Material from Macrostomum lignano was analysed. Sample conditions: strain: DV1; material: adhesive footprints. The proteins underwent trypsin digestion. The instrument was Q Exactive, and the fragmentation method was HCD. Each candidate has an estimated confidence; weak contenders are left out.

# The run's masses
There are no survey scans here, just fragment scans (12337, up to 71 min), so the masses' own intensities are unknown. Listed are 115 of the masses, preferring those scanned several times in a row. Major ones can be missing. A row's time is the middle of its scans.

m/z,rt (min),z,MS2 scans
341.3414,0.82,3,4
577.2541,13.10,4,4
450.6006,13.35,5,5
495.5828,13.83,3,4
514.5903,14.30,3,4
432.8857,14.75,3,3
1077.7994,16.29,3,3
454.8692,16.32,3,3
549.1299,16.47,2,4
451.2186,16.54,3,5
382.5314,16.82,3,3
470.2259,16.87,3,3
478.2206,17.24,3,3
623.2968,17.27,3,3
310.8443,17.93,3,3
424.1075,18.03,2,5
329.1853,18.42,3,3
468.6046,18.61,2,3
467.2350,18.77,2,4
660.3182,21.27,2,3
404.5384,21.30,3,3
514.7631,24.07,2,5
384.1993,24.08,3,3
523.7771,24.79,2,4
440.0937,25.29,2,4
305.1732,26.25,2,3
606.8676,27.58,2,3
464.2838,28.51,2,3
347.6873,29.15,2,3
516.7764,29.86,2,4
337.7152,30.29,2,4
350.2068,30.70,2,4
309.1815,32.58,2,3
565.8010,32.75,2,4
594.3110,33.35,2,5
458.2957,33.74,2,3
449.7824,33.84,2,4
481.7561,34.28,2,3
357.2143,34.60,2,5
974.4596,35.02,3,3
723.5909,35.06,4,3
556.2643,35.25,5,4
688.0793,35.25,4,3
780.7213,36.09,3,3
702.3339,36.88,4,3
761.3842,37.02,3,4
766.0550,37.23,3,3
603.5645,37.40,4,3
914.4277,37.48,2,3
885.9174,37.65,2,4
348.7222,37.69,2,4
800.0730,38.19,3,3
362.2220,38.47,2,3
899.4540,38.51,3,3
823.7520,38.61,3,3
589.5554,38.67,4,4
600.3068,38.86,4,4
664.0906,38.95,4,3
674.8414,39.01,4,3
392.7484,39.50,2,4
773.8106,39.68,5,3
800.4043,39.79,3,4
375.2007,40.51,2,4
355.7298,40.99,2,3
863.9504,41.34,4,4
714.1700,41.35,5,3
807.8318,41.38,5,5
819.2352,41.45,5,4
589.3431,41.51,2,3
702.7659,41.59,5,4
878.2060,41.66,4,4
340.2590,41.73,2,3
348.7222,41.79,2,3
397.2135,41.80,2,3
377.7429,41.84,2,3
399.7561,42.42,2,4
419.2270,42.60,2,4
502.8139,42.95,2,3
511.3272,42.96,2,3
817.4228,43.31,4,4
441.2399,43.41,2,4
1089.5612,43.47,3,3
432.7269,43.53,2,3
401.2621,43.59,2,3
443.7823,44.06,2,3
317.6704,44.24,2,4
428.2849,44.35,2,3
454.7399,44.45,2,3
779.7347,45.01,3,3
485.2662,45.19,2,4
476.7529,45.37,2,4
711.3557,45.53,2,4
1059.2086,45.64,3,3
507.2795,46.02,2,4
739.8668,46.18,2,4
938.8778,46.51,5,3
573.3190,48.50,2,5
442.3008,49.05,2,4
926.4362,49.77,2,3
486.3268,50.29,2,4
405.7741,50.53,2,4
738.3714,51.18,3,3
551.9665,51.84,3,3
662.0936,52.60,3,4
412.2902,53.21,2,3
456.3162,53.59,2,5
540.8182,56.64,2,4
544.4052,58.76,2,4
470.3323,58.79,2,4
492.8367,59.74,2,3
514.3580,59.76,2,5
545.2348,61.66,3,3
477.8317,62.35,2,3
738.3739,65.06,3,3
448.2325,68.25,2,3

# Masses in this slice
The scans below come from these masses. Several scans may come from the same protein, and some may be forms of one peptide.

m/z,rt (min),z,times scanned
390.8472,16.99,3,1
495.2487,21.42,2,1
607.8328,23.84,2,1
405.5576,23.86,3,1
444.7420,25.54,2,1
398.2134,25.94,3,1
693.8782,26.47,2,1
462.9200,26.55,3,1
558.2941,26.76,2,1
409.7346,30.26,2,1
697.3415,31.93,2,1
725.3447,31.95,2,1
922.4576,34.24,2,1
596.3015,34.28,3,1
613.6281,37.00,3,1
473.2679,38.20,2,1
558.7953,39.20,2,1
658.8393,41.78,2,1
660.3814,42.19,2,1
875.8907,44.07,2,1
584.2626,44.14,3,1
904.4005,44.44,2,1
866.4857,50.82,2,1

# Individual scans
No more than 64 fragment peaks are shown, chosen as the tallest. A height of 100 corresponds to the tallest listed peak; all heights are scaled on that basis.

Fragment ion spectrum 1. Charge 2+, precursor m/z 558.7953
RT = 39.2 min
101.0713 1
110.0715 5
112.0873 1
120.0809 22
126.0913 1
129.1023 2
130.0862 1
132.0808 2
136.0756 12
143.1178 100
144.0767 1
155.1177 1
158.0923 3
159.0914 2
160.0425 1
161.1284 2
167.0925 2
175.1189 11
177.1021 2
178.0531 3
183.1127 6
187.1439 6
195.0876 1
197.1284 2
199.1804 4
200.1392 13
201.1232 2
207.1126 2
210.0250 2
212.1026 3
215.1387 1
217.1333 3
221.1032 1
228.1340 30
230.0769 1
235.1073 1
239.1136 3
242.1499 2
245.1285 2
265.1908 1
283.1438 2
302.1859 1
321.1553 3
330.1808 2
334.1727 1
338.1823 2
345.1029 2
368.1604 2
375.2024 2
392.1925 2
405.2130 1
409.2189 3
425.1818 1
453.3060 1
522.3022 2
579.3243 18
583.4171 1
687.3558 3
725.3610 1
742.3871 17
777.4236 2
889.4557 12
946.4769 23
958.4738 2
Top candidate: (+57.02)-LGFYGLAYR [0.85]
Fragment matches: 143.1178 a1 | 228.1340 b2 | 946.4769 y8 | 120.0809 immonium F | 579.3243 y5 | 742.3871 y6 | 200.1392 a2 | 136.0756 immonium Y | 889.4557 y7 | 175.1189 y1 | 321.1553 y2-NH3 | 409.2189 y3 | 158.0923 y1-NH3 | 522.3022 y4 | 392.1925 y3-NH3 | 368.1604 int(GFY) | 375.2024 b3 | 338.1823 y2 | 242.1499 int(GLA) | 207.1126 int(AY-CO) | 405.2130 int(YGLA) | 112.0873 immonium R-NH3 | 425.1818 int(GFYG) | 235.1073 int(AY) | 725.3610 y6-NH3

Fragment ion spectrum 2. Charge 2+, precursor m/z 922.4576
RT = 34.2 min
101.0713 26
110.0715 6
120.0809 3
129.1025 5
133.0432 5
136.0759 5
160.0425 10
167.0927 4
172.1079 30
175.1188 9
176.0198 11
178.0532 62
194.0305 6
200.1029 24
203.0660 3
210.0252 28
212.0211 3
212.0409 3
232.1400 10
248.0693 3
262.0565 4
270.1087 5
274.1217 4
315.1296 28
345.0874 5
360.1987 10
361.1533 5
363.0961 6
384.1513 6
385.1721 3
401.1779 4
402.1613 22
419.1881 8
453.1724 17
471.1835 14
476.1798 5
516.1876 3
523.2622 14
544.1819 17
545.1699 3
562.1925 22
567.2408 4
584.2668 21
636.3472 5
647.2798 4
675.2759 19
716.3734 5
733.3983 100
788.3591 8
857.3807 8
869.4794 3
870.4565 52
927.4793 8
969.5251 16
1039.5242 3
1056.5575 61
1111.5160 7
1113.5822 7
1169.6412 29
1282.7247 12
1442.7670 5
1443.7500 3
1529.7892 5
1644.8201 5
Top candidate: (+57.02)-AADSC(+57.02)LISVHPLYQGR [0.75]
Fragment matches: 733.3983 y6 | 1056.5575 y9 | 870.4565 y7 | 172.1079 a2 | 1169.6412 y10 | 315.1296 b3 | 101.0713 a1 | 200.1029 b2 | 402.1613 b4 | 562.1925 b5 | 675.2759 b6 | 544.1819 b5-H2O | 969.5251 y8 | 523.2622 y4 | 1282.7247 y11 | 232.1400 y2 | 360.1987 y3 | 175.1188 y1 | 788.3591 b7 | 857.3807 b8-H2O | 1111.5160 b10 | 110.0715 immonium H | 363.0961 int(DSC(+57.02)) | 384.1513 b4-H2O | 1442.7670 y12 | 361.1533 int(SC(+57.02)L) | 1644.8201 y14 | 636.3472 y5 | 1529.7892 y13 | 476.1798 int(DSC(+57.02)L) | 136.0759 immonium Y | 133.0432 immonium C(cam) | 345.0874 int(DSC(+57.02)-H2O) | 716.3734 y6-NH3 | 274.1217 int(C(+57.02)L) | 647.2798 a6 | 248.0693 int(SC(+57.02)) | 1039.5242 y9-NH3 | 203.0660 int(DS)

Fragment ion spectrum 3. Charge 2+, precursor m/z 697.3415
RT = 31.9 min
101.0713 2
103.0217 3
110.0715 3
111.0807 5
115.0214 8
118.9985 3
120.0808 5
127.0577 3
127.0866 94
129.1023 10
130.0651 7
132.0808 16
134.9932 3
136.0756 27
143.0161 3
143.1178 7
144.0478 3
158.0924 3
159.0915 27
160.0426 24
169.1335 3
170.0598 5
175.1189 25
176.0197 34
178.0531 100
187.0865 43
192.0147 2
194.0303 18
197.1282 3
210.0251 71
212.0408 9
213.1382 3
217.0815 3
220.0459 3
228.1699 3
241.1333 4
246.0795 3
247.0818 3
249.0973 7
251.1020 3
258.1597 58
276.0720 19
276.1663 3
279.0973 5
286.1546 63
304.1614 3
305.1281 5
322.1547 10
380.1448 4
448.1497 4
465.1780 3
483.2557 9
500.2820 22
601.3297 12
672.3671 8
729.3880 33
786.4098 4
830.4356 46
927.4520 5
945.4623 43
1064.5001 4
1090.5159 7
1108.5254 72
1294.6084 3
Top candidate: VWYDTGATPVER [0.99]
Fragment matches: 1108.5254 y10 | 286.1546 b2 | 258.1597 a2 | 830.4356 y8 | 945.4623 y9 | 729.3880 y7 | 159.0915 immonium W | 136.0756 immonium Y | 175.1189 y1 | 500.2820 y4 | 601.3297 y5 | 483.2557 y4-NH3 | 672.3671 y6 | 1090.5159 b10 | 279.0973 int(YD) | 927.4520 y9-H2O | 380.1448 int(YDT) | 158.0924 y1-NH3 | 1294.6084 y11 | 465.1780 int(WYD) | 197.1282 int(PV) | 169.1335 int(PV-CO) | 251.1020 int(YD-CO) | 217.0815 int(DT) | 304.1614 y2

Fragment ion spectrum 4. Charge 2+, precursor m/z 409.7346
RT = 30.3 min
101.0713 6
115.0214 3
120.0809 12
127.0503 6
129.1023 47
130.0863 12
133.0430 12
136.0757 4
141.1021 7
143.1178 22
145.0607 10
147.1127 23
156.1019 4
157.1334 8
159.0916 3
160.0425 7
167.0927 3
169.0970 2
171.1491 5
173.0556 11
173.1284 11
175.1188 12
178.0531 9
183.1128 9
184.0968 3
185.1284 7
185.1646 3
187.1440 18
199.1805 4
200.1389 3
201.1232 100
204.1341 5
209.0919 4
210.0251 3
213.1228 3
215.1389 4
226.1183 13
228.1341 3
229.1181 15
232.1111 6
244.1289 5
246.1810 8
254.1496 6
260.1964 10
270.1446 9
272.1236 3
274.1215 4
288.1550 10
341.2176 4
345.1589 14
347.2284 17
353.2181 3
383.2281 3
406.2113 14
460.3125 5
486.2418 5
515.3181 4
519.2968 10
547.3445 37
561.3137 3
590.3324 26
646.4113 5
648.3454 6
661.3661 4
Top candidate: DGVSLSLK [0.99]
Fragment matches: 129.1023 y1-H2O | 547.3445 y5 | 147.1127 y1 | 347.2284 y3 | 130.0863 y1-NH3 | 173.0556 b2 | 288.1550 int(SLS) | 145.0607 a2 | 260.1964 y2 | 270.1446 int(SLS-H2O) | 244.1289 a3 | 460.3125 y4 | 646.4113 y6 | 272.1236 b3

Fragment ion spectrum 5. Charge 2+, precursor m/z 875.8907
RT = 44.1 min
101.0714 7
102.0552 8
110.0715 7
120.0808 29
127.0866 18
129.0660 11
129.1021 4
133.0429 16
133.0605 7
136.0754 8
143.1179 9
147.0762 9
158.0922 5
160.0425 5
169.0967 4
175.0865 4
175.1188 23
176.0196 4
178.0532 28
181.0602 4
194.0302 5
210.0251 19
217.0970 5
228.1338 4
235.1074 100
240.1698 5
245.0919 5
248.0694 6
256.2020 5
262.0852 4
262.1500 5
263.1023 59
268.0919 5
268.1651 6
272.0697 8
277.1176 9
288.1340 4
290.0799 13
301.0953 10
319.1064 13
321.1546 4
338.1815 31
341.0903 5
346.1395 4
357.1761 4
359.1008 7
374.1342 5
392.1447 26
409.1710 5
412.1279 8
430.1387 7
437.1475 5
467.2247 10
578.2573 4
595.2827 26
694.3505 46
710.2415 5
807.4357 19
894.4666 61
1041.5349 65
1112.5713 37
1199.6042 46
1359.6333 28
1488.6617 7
Top candidate: DFEC(+57.02)SAFSIVQEYR [0.99]
Fragment matches: 235.1074 a2 | 1041.5349 y8 | 894.4666 y7 | 263.1023 b2 | 1199.6042 y10 | 694.3505 y5 | 1112.5713 y9 | 338.1815 y2 | 120.0808 immonium F | 1359.6333 y11 | 595.2827 y4 | 392.1447 b3 | 175.1188 y1 | 807.4357 y6 | 133.0429 immonium C(cam) | 290.0799 int(EC(+57.02)) | 319.1064 int(C(+57.02)SA) | 467.2247 y3 | 301.0953 int(C(+57.02)SA-H2O) | 277.1176 int(FE) | 136.0754 immonium Y | 102.0552 immonium E | 272.0697 int(EC(+57.02)-H2O) | 101.0714 immonium Q | 248.0694 int(C(+57.02)S) | 158.0922 y1-NH3 | 245.0919 b2-H2O | 374.1342 b3-H2O | 437.1475 int(FEC(+57.02)) | 710.2415 b6 | 321.1546 y2-NH3 | 578.2573 y4-NH3 | 228.1338 int(VQ) | 357.1761 int(VQE) | 262.0852 int(EC(+57.02)-CO)

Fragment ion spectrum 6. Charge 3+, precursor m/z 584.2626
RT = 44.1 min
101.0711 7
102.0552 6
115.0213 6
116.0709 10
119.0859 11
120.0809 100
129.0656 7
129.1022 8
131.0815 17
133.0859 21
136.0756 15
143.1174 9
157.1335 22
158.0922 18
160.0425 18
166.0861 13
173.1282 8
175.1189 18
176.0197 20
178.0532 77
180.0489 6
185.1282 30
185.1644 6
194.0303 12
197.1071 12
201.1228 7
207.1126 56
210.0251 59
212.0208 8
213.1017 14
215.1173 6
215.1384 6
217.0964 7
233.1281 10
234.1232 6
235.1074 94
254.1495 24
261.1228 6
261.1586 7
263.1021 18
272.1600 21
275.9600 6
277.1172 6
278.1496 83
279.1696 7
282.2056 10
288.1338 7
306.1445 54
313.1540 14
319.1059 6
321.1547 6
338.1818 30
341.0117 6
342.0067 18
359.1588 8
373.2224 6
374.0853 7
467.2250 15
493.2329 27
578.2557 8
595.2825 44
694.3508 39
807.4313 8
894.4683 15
The same neutral mass as scan 5, in a different charge state and at about the same time. Recurring here: that scan's b2, y1, y2, y3, y4, y5, y6 and y7.
Top candidate: DFEC(+57.02)SAFSIVQEYR [0.99]
Fragment matches: 120.0809 immonium F | 235.1074 a2 | 306.1445 int(SAF) | 595.2825 y4 | 694.3508 y5 | 338.1818 y2 | 158.0922 y1-NH3 | 263.1021 b2 | 175.1189 y1 | 894.4683 y7 | 467.2250 y3 | 136.0756 immonium Y | 807.4313 y6 | 578.2557 parent-H2O+++ | 288.1338 int(SAF-H2O) | 101.0711 immonium Q | 321.1547 y2-NH3 | 102.0552 immonium E | 319.1059 int(C(+57.02)SA)

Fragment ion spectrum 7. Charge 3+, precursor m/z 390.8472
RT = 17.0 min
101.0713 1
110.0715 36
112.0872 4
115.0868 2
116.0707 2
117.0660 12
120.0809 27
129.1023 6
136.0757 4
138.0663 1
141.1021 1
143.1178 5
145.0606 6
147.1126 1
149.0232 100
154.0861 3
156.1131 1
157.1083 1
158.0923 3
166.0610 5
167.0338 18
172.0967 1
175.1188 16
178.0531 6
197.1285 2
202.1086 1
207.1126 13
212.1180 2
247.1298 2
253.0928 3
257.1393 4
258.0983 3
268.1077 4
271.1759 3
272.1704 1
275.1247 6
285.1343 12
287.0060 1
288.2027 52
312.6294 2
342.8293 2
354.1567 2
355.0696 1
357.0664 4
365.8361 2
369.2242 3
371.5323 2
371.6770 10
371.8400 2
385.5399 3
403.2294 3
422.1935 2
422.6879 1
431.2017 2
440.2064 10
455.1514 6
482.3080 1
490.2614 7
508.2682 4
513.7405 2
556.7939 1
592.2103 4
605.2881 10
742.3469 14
Top candidate: GSFHHDSDLR [0.99]
Fragment matches: 288.2027 y2 | 110.0715 immonium H | 120.0809 immonium F | 175.1188 y1 | 742.3469 y6 | 285.1343 int(FH) | 117.0660 a2 | 605.2881 y5 | 440.2064 y7++ | 371.6770 y6++ | 490.2614 y4 | 275.1247 int(HH) | 455.1514 int(HDSD) | 145.0606 b2 | 257.1393 int(FH-CO) | 112.0872 immonium R-NH3 | 253.0928 int(HD) | 158.0923 y1-NH3 | 271.1759 y2-NH3 | 403.2294 y3 | 342.8293 y8+++ | 247.1298 int(HH-CO) | 422.1935 int(FHH) | 371.8400 y9+++ | 513.7405 y8++ | 431.2017 y7-H2O++ | 157.1083 y1-H2O

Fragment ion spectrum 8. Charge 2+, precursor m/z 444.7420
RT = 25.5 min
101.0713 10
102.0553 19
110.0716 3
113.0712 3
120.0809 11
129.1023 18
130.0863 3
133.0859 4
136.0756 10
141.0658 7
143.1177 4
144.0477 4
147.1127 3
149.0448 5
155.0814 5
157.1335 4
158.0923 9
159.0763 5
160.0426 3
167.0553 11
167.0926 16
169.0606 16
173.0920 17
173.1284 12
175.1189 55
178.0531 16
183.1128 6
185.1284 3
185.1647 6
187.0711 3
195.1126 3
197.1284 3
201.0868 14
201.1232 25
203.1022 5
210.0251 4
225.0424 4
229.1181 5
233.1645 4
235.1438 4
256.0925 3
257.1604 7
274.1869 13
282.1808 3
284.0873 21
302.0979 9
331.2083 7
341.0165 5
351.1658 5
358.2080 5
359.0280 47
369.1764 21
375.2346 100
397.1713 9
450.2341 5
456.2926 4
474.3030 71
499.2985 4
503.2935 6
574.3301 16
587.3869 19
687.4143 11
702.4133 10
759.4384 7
Top candidate: EGDLVTVR [0.99]
Fragment matches: 375.2346 y3 | 474.3030 y4 | 175.1189 y1 | 201.1232 int(VT) | 284.0873 b3-H2O | 587.3869 y5 | 102.0553 a1 | 169.0606 b2-H2O | 274.1869 y2 | 173.1284 int(VT-CO) | 702.4133 y6 | 302.0979 b3 | 158.0923 y1-NH3 | 397.1713 b4-H2O | 759.4384 y7 | 257.1604 y2-NH3 | 183.1128 int(VT-H2O) | 159.0763 a2 | 358.2080 y3-NH3 | 229.1181 int(DL) | 456.2926 y4-H2O | 187.0711 b2

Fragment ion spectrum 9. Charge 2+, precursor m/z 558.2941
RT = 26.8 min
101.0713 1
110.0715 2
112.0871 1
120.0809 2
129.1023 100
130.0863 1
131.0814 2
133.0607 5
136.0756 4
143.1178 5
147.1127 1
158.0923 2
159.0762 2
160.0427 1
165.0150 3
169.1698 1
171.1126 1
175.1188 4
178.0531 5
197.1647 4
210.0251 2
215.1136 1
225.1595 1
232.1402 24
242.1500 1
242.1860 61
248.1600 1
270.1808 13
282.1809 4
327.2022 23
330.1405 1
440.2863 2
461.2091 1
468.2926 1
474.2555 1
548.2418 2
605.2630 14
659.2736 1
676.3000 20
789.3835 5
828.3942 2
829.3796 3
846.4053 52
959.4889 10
Top candidate: (+57.02)-VLGLAGSNDGR [0.80]
Fragment matches: 129.1023 a1 | 242.1860 a2 | 846.4053 y9 | 232.1402 y2 | 327.2022 b3 | 676.3000 y7 | 605.2630 y6 | 270.1808 b2 | 959.4889 y10 | 789.3835 y8 | 143.1178 int(LG-CO) | 175.1188 y1 | 829.3796 y9-NH3 | 158.0923 y1-NH3 | 548.2418 y5 | 440.2863 b4 | 828.3942 y9-H2O | 171.1126 int(LG) | 215.1136 y2-NH3 | 659.2736 y7-NH3 | 112.0871 immonium R-NH3 | 461.2091 y4 | 330.1405 y3-NH3 | 242.1500 int(GLA)

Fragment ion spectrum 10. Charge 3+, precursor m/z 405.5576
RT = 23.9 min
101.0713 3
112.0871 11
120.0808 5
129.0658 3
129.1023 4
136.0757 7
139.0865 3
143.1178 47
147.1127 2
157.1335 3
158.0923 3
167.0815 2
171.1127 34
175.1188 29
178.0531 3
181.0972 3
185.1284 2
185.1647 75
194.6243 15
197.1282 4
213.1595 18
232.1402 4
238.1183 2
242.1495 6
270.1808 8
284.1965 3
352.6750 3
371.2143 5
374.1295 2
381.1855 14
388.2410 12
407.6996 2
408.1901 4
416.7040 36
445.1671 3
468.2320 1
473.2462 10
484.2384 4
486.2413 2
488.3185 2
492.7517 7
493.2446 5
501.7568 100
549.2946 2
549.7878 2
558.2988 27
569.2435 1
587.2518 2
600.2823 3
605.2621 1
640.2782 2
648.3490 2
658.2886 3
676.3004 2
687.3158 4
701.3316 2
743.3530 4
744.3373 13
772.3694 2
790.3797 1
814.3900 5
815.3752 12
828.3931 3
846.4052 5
Top candidate: VLGLAGSNDGRR [0.99]
Fragment matches: 501.7568 y10++ | 185.1647 a2 | 143.1178 int(LG-CO) | 416.7040 y8++ | 171.1127 int(LG) | 175.1188 y1 | 558.2988 y11++ | 213.1595 b2 | 194.6243 y3++ | 381.1855 y7++ | 744.3373 y7-NH3 | 815.3752 y8-NH3 | 388.2410 y3 | 112.0871 immonium R-NH3 | 473.2462 y9++ | 270.1808 b3 | 492.7517 y10-H2O++ | 242.1495 int(GLA) | 493.2446 y10-NH3++ | 371.2143 y3-NH3 | 814.3900 y8-H2O | 743.3530 y7-H2O | 408.1901 y8-NH3++ | 687.3158 y6-NH3 | 600.2823 y5-NH3 | 352.6750 y6++ | 101.0713 int(AG-CO) | 129.0658 int(AG) | 284.1965 int(LGL) | 158.0923 y1-NH3 | 157.1335 int(LA-CO) | 185.1284 int(LA) | 486.2413 y4-NH3 | 407.6996 y8-H2O++ | 549.7878 y11-NH3++ | 549.2946 y11-H2O++ | 374.1295 int(GSND)

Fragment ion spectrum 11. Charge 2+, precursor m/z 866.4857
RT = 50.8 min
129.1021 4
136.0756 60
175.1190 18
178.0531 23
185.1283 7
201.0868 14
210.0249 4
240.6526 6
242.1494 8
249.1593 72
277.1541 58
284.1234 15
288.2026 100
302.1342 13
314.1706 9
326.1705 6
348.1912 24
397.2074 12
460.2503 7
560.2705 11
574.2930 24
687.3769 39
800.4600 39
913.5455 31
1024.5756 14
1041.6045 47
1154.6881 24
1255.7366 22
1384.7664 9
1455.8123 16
Top candidate: YLAETIQLILNGDIR [0.99]
Fragment matches: 288.2026 y2 | 249.1593 a2 | 136.0756 immonium Y | 277.1541 b2 | 1041.6045 y9 | 800.4600 y7 | 687.3769 y6 | 913.5455 y8 | 574.2930 y5 | 1154.6881 y10 | 348.1912 b3 | 1255.7366 y11 | 175.1190 y1 | 1455.8123 y13 | 284.1234 int(AET-H2O) | 1024.5756 y9-NH3 | 201.0868 int(AE) | 302.1342 int(AET) | 560.2705 b5-H2O | 314.1706 int(LAE) | 1384.7664 y12 | 242.1494 int(IQ) | 185.1283 int(LA) | 460.2503 y4

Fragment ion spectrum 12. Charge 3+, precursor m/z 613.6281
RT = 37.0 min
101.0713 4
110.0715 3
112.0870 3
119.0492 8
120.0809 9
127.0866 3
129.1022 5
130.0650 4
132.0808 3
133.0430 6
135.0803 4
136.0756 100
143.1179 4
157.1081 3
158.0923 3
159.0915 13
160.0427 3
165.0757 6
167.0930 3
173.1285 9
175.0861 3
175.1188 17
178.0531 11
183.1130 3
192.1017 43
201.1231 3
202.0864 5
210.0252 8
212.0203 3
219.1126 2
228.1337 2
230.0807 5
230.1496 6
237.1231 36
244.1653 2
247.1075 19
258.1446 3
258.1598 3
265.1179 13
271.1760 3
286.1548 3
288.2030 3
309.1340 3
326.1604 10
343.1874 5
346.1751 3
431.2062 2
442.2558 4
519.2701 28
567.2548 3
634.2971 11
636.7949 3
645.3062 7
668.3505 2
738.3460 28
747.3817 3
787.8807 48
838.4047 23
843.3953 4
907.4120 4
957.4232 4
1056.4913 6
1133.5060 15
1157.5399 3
Top candidate: YTVWRPEC(+57.02)IDAC(+57.02)LR [0.99]
Fragment matches: 136.0756 immonium Y | 787.8807 y12++ | 237.1231 a2 | 738.3460 y11++ | 519.2701 y4 | 838.4047 y13++ | 247.1075 b2-H2O | 175.1188 y1 | 1133.5060 y9 | 159.0915 immonium W | 265.1179 b2 | 634.2971 y5 | 173.1285 int(TV-CO) | 645.3062 y10++ | 133.0430 immonium C(cam) | 343.1874 int(WR) | 442.2558 int(VWR) | 907.4120 y7 | 201.1231 int(TV) | 183.1130 int(TV-H2O) | 636.7949 y10-NH3++ | 346.1751 b3-H2O | 567.2548 y9++ | 112.0870 immonium R-NH3 | 286.1548 int(VW) | 271.1760 y2-NH3 | 158.0923 y1-NH3 | 747.3817 y6 | 157.1081 y1-H2O | 258.1598 int(VW-CO) | 288.2030 y2 | 431.2062 y3-NH3

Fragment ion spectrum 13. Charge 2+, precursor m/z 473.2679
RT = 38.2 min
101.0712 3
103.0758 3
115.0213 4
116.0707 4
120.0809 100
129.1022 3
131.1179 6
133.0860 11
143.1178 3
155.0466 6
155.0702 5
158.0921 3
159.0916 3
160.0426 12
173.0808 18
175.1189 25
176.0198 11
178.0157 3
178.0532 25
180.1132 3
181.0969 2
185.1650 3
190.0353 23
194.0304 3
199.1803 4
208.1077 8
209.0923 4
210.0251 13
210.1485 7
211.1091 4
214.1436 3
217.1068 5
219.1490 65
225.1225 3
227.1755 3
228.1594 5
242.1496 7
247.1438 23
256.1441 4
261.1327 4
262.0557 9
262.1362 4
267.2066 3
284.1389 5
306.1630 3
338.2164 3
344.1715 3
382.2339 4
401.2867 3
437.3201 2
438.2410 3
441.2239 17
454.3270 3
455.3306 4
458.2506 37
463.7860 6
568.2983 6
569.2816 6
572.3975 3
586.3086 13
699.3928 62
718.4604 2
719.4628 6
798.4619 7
Top candidate: FVLQPWR [0.99]
Fragment matches: 120.0809 immonium F | 219.1490 a2 | 699.3928 y5 | 458.2506 y3 | 175.1189 y1 | 247.1438 b2 | 441.2239 y3-NH3 | 586.3086 y4 | 242.1496 int(LQ) | 798.4619 y6 | 569.2816 y4-NH3 | 568.2983 y4-H2O | 284.1389 int(PW) | 256.1441 int(PW-CO) | 158.0921 y1-NH3 | 159.0916 immonium W | 344.1715 y2-NH3 | 101.0712 immonium Q

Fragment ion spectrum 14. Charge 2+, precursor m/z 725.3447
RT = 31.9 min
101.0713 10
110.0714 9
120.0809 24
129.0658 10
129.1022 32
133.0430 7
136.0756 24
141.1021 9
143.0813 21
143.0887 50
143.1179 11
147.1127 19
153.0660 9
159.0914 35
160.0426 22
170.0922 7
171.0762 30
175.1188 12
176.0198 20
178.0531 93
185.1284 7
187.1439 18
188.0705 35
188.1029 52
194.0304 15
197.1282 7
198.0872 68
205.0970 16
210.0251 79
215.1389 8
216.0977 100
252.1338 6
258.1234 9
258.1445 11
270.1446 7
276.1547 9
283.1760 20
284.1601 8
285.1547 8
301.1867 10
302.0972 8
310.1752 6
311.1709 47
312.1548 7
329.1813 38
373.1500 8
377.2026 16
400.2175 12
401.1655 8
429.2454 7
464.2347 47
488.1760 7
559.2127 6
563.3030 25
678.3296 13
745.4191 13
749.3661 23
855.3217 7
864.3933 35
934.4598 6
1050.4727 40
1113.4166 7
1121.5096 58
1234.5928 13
Top candidate: NTIAWDADVSTEK [0.99]
Fragment matches: 216.0977 b2 | 198.0872 b2-H2O | 1121.5096 y10 | 188.1029 a2 | 311.1709 b3-H2O | 464.2347 y4 | 1050.4727 y9 | 329.1813 b3 | 159.0914 immonium W | 864.3933 y8 | 129.1022 y1-H2O | 563.3030 y5 | 749.3661 y7 | 147.1127 y1 | 187.1439 int(TI-CO) | 377.2026 y3 | 1234.5928 y11 | 678.3296 y6 | 400.2175 b4 | 258.1445 y2-H2O | 301.1867 a3 | 276.1547 y2 | 258.1234 int(AW) | 215.1389 int(TI) | 401.1655 int(DADV) | 302.0972 int(DAD) | 373.1500 int(AWD) | 488.1760 int(WDAD) | 185.1284 int(IA) | 197.1282 int(TI-H2O) | 312.1548 b3-NH3

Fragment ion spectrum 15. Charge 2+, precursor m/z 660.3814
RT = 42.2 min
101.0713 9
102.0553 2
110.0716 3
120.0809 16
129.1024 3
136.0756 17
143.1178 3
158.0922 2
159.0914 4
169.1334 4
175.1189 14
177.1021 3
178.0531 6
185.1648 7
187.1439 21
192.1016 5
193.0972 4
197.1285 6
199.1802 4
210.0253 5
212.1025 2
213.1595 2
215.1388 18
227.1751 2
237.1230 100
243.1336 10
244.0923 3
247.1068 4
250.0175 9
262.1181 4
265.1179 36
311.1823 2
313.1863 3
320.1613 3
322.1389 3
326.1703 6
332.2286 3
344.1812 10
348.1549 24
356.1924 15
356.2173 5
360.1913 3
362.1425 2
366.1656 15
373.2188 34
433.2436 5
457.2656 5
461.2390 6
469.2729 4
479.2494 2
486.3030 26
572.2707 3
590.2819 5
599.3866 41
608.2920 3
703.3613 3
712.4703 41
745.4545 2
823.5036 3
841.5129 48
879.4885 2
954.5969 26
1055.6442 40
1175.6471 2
Top candidate: TYTLEIILPTR [0.99]
Fragment matches: 237.1230 a2 | 841.5129 y7 | 599.3866 y5 | 712.4703 y6 | 1055.6442 y9 | 265.1179 b2 | 373.2188 y3 | 486.3030 y4 | 954.5969 y8 | 348.1549 b3-H2O | 187.1439 int(TL-CO) | 215.1388 int(TL) | 136.0756 immonium Y | 356.1924 y3-NH3 | 366.1656 b3 | 175.1189 y1 | 243.1336 int(LE) | 344.1812 int(TLE) | 326.1703 int(TLE-H2O) | 197.1285 int(TL-H2O) | 461.2390 b4-H2O | 356.2173 int(LEI) | 590.2819 b5-H2O | 457.2656 int(TLEI) | 199.1802 int(II-CO) | 247.1068 b2-H2O | 469.2729 y4-NH3 | 823.5036 y7-H2O | 703.3613 b6-H2O | 608.2920 b5 | 102.0553 immonium E | 479.2494 b4 | 227.1751 int(II) | 158.0922 y1-NH3

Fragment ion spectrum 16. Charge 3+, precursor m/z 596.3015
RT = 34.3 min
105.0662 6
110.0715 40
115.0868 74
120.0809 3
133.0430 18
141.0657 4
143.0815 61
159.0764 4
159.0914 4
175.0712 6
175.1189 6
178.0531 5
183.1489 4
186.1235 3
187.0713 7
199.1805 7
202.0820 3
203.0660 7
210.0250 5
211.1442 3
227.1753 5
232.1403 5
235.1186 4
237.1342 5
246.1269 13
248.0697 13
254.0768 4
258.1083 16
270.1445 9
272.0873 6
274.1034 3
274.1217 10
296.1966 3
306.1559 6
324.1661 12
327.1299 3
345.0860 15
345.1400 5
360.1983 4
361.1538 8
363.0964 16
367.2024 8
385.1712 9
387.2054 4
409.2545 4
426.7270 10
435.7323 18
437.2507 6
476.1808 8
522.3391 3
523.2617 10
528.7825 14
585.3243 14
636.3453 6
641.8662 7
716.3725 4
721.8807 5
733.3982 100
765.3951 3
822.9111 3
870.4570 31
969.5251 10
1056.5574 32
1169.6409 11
Top candidate: AADSC(+57.02)LISVHPLYQGR [0.99]
Fragment matches: 733.3982 y6 | 115.0868 a2 | 143.0815 b2 | 110.0715 immonium H | 1056.5574 y9 | 870.4570 y7 | 133.0430 immonium C(cam) | 435.7323 y7++ | 258.1083 b3 | 363.0964 int(DSC(+57.02)) | 345.0860 int(DSC(+57.02)-H2O) | 585.3243 y10++ | 528.7825 y9++ | 246.1269 int(C(+57.02)L-CO) | 248.0697 int(SC(+57.02)) | 324.1661 int(SVH) | 1169.6409 y10 | 274.1217 int(C(+57.02)L) | 523.2617 y4 | 969.5251 y8 | 476.1808 int(DSC(+57.02)L) | 361.1538 int(SC(+57.02)L) | 367.2024 y6++ | 641.8662 y11++ | 203.0660 int(DS) | 199.1805 int(LI-CO) | 187.0713 int(AD) | 437.2507 int(ISVH) | 175.0712 int(DS-CO) | 636.3453 y5 | 306.1559 int(SVH-H2O) | 175.1189 y1 | 232.1403 y2 | 237.1342 int(VH) | 345.1400 b4 | 227.1753 int(LI) | 721.8807 y12++ | 387.2054 int(C(+57.02)LI) | 183.1489 int(PL-CO) | 716.3725 y6-NH3 | 360.1983 y3 | 159.0764 int(AD-CO) | 235.1186 int(HP) | 765.3951 y13++ | 211.1442 int(PL) | 274.1034 int(ADS) | 327.1299 b4-H2O | 822.9111 y14++

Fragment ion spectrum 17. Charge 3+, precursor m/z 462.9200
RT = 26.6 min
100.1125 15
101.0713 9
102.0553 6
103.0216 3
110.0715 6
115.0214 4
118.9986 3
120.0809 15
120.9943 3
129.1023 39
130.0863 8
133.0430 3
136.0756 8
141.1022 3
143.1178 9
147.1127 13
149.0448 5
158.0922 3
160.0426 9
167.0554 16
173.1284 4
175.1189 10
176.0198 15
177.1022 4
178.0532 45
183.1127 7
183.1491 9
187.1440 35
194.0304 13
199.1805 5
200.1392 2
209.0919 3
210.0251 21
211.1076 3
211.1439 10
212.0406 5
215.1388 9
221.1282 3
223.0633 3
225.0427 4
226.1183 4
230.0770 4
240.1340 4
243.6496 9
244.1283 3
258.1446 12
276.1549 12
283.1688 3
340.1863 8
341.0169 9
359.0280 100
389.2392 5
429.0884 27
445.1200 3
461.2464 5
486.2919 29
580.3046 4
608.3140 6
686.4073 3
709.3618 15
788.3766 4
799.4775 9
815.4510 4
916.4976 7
Top candidate: LNDKTESLPLEK [0.99]
Fragment matches: 129.1023 y1-H2O | 486.2919 y4 | 147.1127 y1 | 258.1446 y2-H2O | 276.1549 y2 | 243.6496 y4++ | 130.0863 y1-NH3 | 916.4976 y8 | 102.0553 immonium E | 389.2392 y3 | 788.3766 b7 | 815.4510 y7 | 686.4073 y6 | 211.1076 b2-NH3 | 200.1392 a2

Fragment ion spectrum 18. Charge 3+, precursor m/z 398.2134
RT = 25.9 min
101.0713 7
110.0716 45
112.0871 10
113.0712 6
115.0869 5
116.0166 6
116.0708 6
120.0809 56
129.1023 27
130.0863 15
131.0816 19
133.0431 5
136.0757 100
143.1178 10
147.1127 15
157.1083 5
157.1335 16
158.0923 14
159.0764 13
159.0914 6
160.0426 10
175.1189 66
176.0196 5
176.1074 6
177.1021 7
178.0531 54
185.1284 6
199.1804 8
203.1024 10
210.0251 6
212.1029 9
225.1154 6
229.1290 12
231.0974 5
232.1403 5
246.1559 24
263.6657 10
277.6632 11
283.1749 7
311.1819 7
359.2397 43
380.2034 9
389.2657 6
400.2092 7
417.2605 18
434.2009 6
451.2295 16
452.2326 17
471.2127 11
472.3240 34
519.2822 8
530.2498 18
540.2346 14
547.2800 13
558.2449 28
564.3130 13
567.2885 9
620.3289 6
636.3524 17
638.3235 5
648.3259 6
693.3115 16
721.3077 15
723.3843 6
Top candidate: (+57.02)-RPC(+57.02)SYLIAR [0.65]
Fragment matches: 136.0757 immonium Y | 175.1189 y1 | 359.2397 y3 | 472.3240 y4 | 558.2449 b4 | 246.1559 y2 | 530.2498 a4 | 693.3115 a5 | 721.3077 b5 | 540.2346 b4-H2O | 158.0923 y1-NH3 | 229.1290 y2-NH3 | 471.2127 b3 | 112.0871 immonium R-NH3 | 311.1819 b2 | 133.0431 immonium C(cam) | 157.1083 y1-H2O

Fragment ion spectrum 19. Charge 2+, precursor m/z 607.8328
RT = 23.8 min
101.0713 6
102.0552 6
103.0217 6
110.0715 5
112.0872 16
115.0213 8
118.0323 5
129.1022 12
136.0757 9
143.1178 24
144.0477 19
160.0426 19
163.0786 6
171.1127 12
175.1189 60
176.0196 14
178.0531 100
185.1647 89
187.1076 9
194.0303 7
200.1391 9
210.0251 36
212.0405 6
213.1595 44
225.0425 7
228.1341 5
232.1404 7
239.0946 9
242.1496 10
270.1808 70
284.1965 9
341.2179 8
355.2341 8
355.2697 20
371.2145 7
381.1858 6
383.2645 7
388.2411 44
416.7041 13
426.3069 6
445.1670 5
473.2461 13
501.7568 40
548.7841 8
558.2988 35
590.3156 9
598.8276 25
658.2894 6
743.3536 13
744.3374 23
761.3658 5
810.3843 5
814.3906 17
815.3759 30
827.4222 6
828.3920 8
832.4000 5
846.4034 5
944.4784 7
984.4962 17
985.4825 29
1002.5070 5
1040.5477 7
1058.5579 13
Same neutral mass as scan 10, in a different charge state and at about the same time. Shared peaks include that scan's b3, y1, y3, y7++, y8++, y9++, y10++ and y11++.
Top candidate: VLGLAGSNDGRR [0.99]
Fragment matches: 185.1647 a2 | 270.1808 b3 | 175.1189 y1 | 213.1595 b2 | 388.2411 y3 | 501.7568 y10++ | 558.2988 y11++ | 815.3759 y8-NH3 | 985.4825 y10-NH3 | 598.8276 parent-H2O++ | 143.1178 int(LG-CO) | 744.3374 y7-NH3 | 355.2697 a4 | 984.4962 y10-H2O | 814.3906 y8-H2O | 112.0872 immonium R-NH3 | 473.2461 y9++ | 416.7041 y8++ | 743.3536 y7-H2O | 171.1127 int(LG) | 242.1496 int(GLA) | 284.1965 int(LGL) | 355.2341 int(LGLA) | 1040.5477 b11 | 383.2645 b4 | 371.2145 y3-NH3 | 381.1858 y7++ | 827.4222 b9 | 761.3658 y7 | 1002.5070 y10 | 832.4000 y8

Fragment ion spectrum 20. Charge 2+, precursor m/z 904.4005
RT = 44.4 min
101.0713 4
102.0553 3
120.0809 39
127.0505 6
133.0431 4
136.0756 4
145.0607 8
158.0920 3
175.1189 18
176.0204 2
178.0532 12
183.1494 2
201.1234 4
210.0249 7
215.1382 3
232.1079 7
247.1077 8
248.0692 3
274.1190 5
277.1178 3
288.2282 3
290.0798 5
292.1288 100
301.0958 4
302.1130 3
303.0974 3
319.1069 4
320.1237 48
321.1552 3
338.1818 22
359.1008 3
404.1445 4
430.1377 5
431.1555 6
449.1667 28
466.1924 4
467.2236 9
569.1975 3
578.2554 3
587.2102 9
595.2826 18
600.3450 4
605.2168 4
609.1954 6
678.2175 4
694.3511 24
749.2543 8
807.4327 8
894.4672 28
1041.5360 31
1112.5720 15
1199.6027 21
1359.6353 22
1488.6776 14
Relative to scan 5, this peptide measures about 57.02 Da heavier. Recurring here: scan 5's y4, y5, y6, y7, y8, y9, y10 and y11. Moved by the same mass: scan 5's b2 to 320.1237, b3 to 449.1667.
Top candidate: (+57.02)-DFEC(+57.02)SAFSIVQEYR [0.55]; D(+57.02)FEC(+57.02)SAFSIVQEYR [0.15]
Fragment matches (top candidate): 292.1288 a2 | 320.1237 b2 | 120.0809 immonium F | 1041.5360 y8 | 449.1667 b3 | 894.4672 y7 | 694.3511 y5 | 338.1818 y2 | 1359.6353 y11 | 1199.6027 y10 | 175.1189 y1 | 595.2826 y4 | 1112.5720 y9 | 1488.6776 y12 | 467.2236 y3 | 807.4327 y6 | 145.0607 a1 | 749.2543 b6-H2O | 431.1555 b3-H2O | 609.1954 b4 | 290.0798 int(EC(+57.02)) | 201.1234 int(SI) | 678.2175 b5-H2O | 101.0713 immonium Q | 136.0756 immonium Y | 133.0431 immonium C(cam) | 319.1069 int(C(+57.02)SA) | 301.0958 int(C(+57.02)SA-H2O) | 277.1178 int(FE) | 102.0553 immonium E | 321.1552 y2-NH3 | 302.1130 b2-H2O | 248.0692 int(C(+57.02)S) | 578.2554 y4-NH3 | 158.0920 y1-NH3

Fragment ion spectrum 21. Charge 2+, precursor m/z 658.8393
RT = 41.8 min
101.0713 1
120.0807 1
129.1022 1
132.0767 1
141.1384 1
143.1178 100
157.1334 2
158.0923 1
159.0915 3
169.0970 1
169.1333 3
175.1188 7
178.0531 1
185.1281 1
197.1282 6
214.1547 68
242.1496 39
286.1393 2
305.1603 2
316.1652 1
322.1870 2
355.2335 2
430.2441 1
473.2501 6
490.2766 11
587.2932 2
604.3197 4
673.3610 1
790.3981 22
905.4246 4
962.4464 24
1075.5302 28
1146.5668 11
Top candidate: (+57.02)-LALGDWNPAFR [0.85]
Fragment matches: 143.1178 a1 | 214.1547 a2 | 242.1496 b2 | 1075.5302 y9 | 962.4464 y8 | 790.3981 y6 | 1146.5668 y10 | 490.2766 y4 | 175.1188 y1 | 473.2501 y4-NH3 | 905.4246 y7 | 604.3197 y5 | 159.0915 immonium W | 157.1334 int(AL-CO) | 355.2335 b3 | 587.2932 y5-NH3 | 322.1870 y2 | 286.1393 int(LGD) | 305.1603 y2-NH3 | 120.0807 immonium F | 169.0970 int(PA) | 185.1281 int(AL) | 316.1652 int(PAF) | 158.0923 y1-NH3

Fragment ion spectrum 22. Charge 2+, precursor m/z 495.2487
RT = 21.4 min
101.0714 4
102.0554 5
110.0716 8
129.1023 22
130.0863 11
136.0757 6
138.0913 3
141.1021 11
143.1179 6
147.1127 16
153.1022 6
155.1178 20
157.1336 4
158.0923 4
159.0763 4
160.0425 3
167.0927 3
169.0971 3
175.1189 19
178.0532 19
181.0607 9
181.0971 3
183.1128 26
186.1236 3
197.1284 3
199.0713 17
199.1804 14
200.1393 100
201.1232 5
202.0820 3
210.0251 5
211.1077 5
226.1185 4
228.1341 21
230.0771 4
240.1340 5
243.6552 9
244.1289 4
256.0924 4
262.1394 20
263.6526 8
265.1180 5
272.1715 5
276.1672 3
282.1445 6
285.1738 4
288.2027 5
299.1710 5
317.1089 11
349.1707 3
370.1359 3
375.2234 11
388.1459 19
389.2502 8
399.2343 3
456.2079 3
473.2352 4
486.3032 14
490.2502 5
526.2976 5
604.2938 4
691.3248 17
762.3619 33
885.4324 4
Top candidate: NLASNDIDK [0.99]
Fragment matches: 200.1393 a2 | 762.3619 y7 | 129.1023 y1-H2O | 228.1341 b2 | 262.1394 y2 | 388.1459 int(ASND) | 691.3248 y6 | 147.1127 y1 | 375.2234 y3 | 317.1089 int(SND) | 130.0863 y1-NH3 | 282.1445 b3-NH3 | 211.1077 b2-NH3 | 299.1710 b3 | 490.2502 y4 | 159.0763 int(AS) | 604.2938 y5 | 230.0771 int(ND) | 244.1289 y2-H2O | 202.0820 int(SN)

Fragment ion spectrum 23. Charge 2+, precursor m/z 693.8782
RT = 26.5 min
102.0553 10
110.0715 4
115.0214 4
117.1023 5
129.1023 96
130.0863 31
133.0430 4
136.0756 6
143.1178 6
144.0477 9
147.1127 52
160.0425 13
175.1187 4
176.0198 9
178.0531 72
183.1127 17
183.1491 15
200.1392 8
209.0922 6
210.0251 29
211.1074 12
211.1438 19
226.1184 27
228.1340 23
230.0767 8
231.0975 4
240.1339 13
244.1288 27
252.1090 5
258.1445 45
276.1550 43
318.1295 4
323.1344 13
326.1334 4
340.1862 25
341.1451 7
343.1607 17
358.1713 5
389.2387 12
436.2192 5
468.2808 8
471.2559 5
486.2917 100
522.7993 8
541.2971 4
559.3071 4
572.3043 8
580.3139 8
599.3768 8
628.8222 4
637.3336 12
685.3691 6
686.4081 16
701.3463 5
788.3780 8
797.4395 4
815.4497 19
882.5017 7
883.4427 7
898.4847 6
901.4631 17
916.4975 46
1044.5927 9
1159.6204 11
Same neutral mass as scan 17, at another charge and at about the same time. Shared peaks include that scan's b7, y1, y2, y3, y4, y6, y7 and y8.
Top candidate: LNDKTESLPLEK [0.99]
Fragment matches: 486.2917 y4 | 129.1023 y1-H2O | 147.1127 y1 | 916.4975 y8 | 258.1445 y2-H2O | 276.1550 y2 | 130.0863 y1-NH3 | 244.1288 int(DK) | 340.1862 int(PLE) | 228.1340 b2 | 815.4497 y7 | 211.1438 int(LP) | 343.1607 b3 | 901.4631 b8 | 686.4081 y6 | 183.1491 int(LP-CO) | 637.3336 y11++ | 211.1074 b2-NH3 | 389.2387 y3 | 1159.6204 y10 | 102.0553 immonium E | 1044.5927 y9 | 200.1392 a2 | 230.0767 int(ND) | 788.3780 b7 | 522.7993 y9++ | 599.3768 y5 | 580.3139 y10++ | 572.3043 b5 | 468.2808 y4-H2O | 883.4427 b8-H2O | 685.3691 parent-NH3++ | 898.4847 y8-H2O | 701.3463 b6 | 471.2559 b4 | 358.1713 int(NDK) | 318.1295 int(TES) | 628.8222 y11-NH3++ | 231.0975 int(TE) | 326.1334 b3-NH3 | 797.4395 y7-H2O

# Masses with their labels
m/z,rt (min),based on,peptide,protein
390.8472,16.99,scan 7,GSFHHDSDLR,VWFD domain-containing protein (A0A1I8GGF5)
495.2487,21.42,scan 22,NLASNDIDK,VWFD domain-containing protein (A0A1I8GGF5)
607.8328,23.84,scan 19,VLGLAGSNDGRR,VWFD domain-containing protein (A0A1I8GGF5)
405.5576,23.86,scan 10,VLGLAGSNDGRR,VWFD domain-containing protein (A0A1I8GGF5)
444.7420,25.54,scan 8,EGDLVTVR,VWFD domain-containing protein (A0A1I8GGF5)
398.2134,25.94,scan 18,(+57.02)-RPC(+57.02)SYLIAR (uncertain),"VWFD domain-containing protein (A0A1I8GGF5), if the peptide is right"
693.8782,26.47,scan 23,LNDKTESLPLEK,VWFD domain-containing protein (A0A1I8GGF5)
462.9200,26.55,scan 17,LNDKTESLPLEK,VWFD domain-containing protein (A0A1I8GGF5)
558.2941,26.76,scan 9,(+57.02)-VLGLAGSNDGR (uncertain),"VWFD domain-containing protein (A0A1I8GGF5), if the peptide is right"
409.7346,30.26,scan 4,DGVSLSLK,VWFD domain-containing protein (A0A1I8GGF5)
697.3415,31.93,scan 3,VWYDTGATPVER,VWFD domain-containing protein (A0A1I8GGF5)
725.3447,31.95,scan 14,NTIAWDADVSTEK,VWFD domain-containing protein (A0A1I8GGF5)
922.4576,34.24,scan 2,(+57.02)-AADSC(+57.02)LISVHPLYQGR (uncertain),"VWFD domain-containing protein (A0A1I8GGF5), if the peptide is right"
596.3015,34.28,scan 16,AADSC(+57.02)LISVHPLYQGR,VWFD domain-containing protein (A0A1I8GGF5)
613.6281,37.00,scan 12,YTVWRPEC(+57.02)IDAC(+57.02)LR,VWFD domain-containing protein (A0A1I8GGF5)
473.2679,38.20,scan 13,FVLQPWR,VWFD domain-containing protein (A0A1I8GGF5)
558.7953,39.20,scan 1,(+57.02)-LGFYGLAYR,VWFD domain-containing protein (A0A1I8GGF5)
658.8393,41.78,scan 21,(+57.02)-LALGDWNPAFR,VWFD domain-containing protein (A0A1I8GGF5)
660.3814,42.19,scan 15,TYTLEIILPTR,VWFD domain-containing protein (A0A1I8GGF5)
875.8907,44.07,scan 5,DFEC(+57.02)SAFSIVQEYR,VWFD domain-containing protein (A0A1I8GGF5)
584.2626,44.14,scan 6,DFEC(+57.02)SAFSIVQEYR,VWFD domain-containing protein (A0A1I8GGF5)
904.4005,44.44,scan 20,(+57.02)-DFEC(+57.02)SAFSIVQEYR (uncertain),"VWFD domain-containing protein (A0A1I8GGF5), if the peptide is right"
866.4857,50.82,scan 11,YLAETIQLILNGDIR,VWFD domain-containing protein (A0A1I8GGF5)

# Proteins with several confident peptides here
- Scans 1, 3, 4, 5, 6, 7, 8, 10, 11, 12, 13, 14, 15, 16, 17, 19, 21, 22 and 23: 16 peptides of VWFD domain-containing protein (A0A1I8GGF5). These scans cover residues 2660-2670, 2689-2701, 2823-2829, 2837-2844, 2887-2896, 2945-2953, 3022-3030, 3229-3240, 3264-3278, 3290-3303, 3358-3368, 3406-3419, 3452-3463, 3476-3483 and 3499-3526 of its 3924 residues. Scans 2, 9, 18 and 20 may belong here too.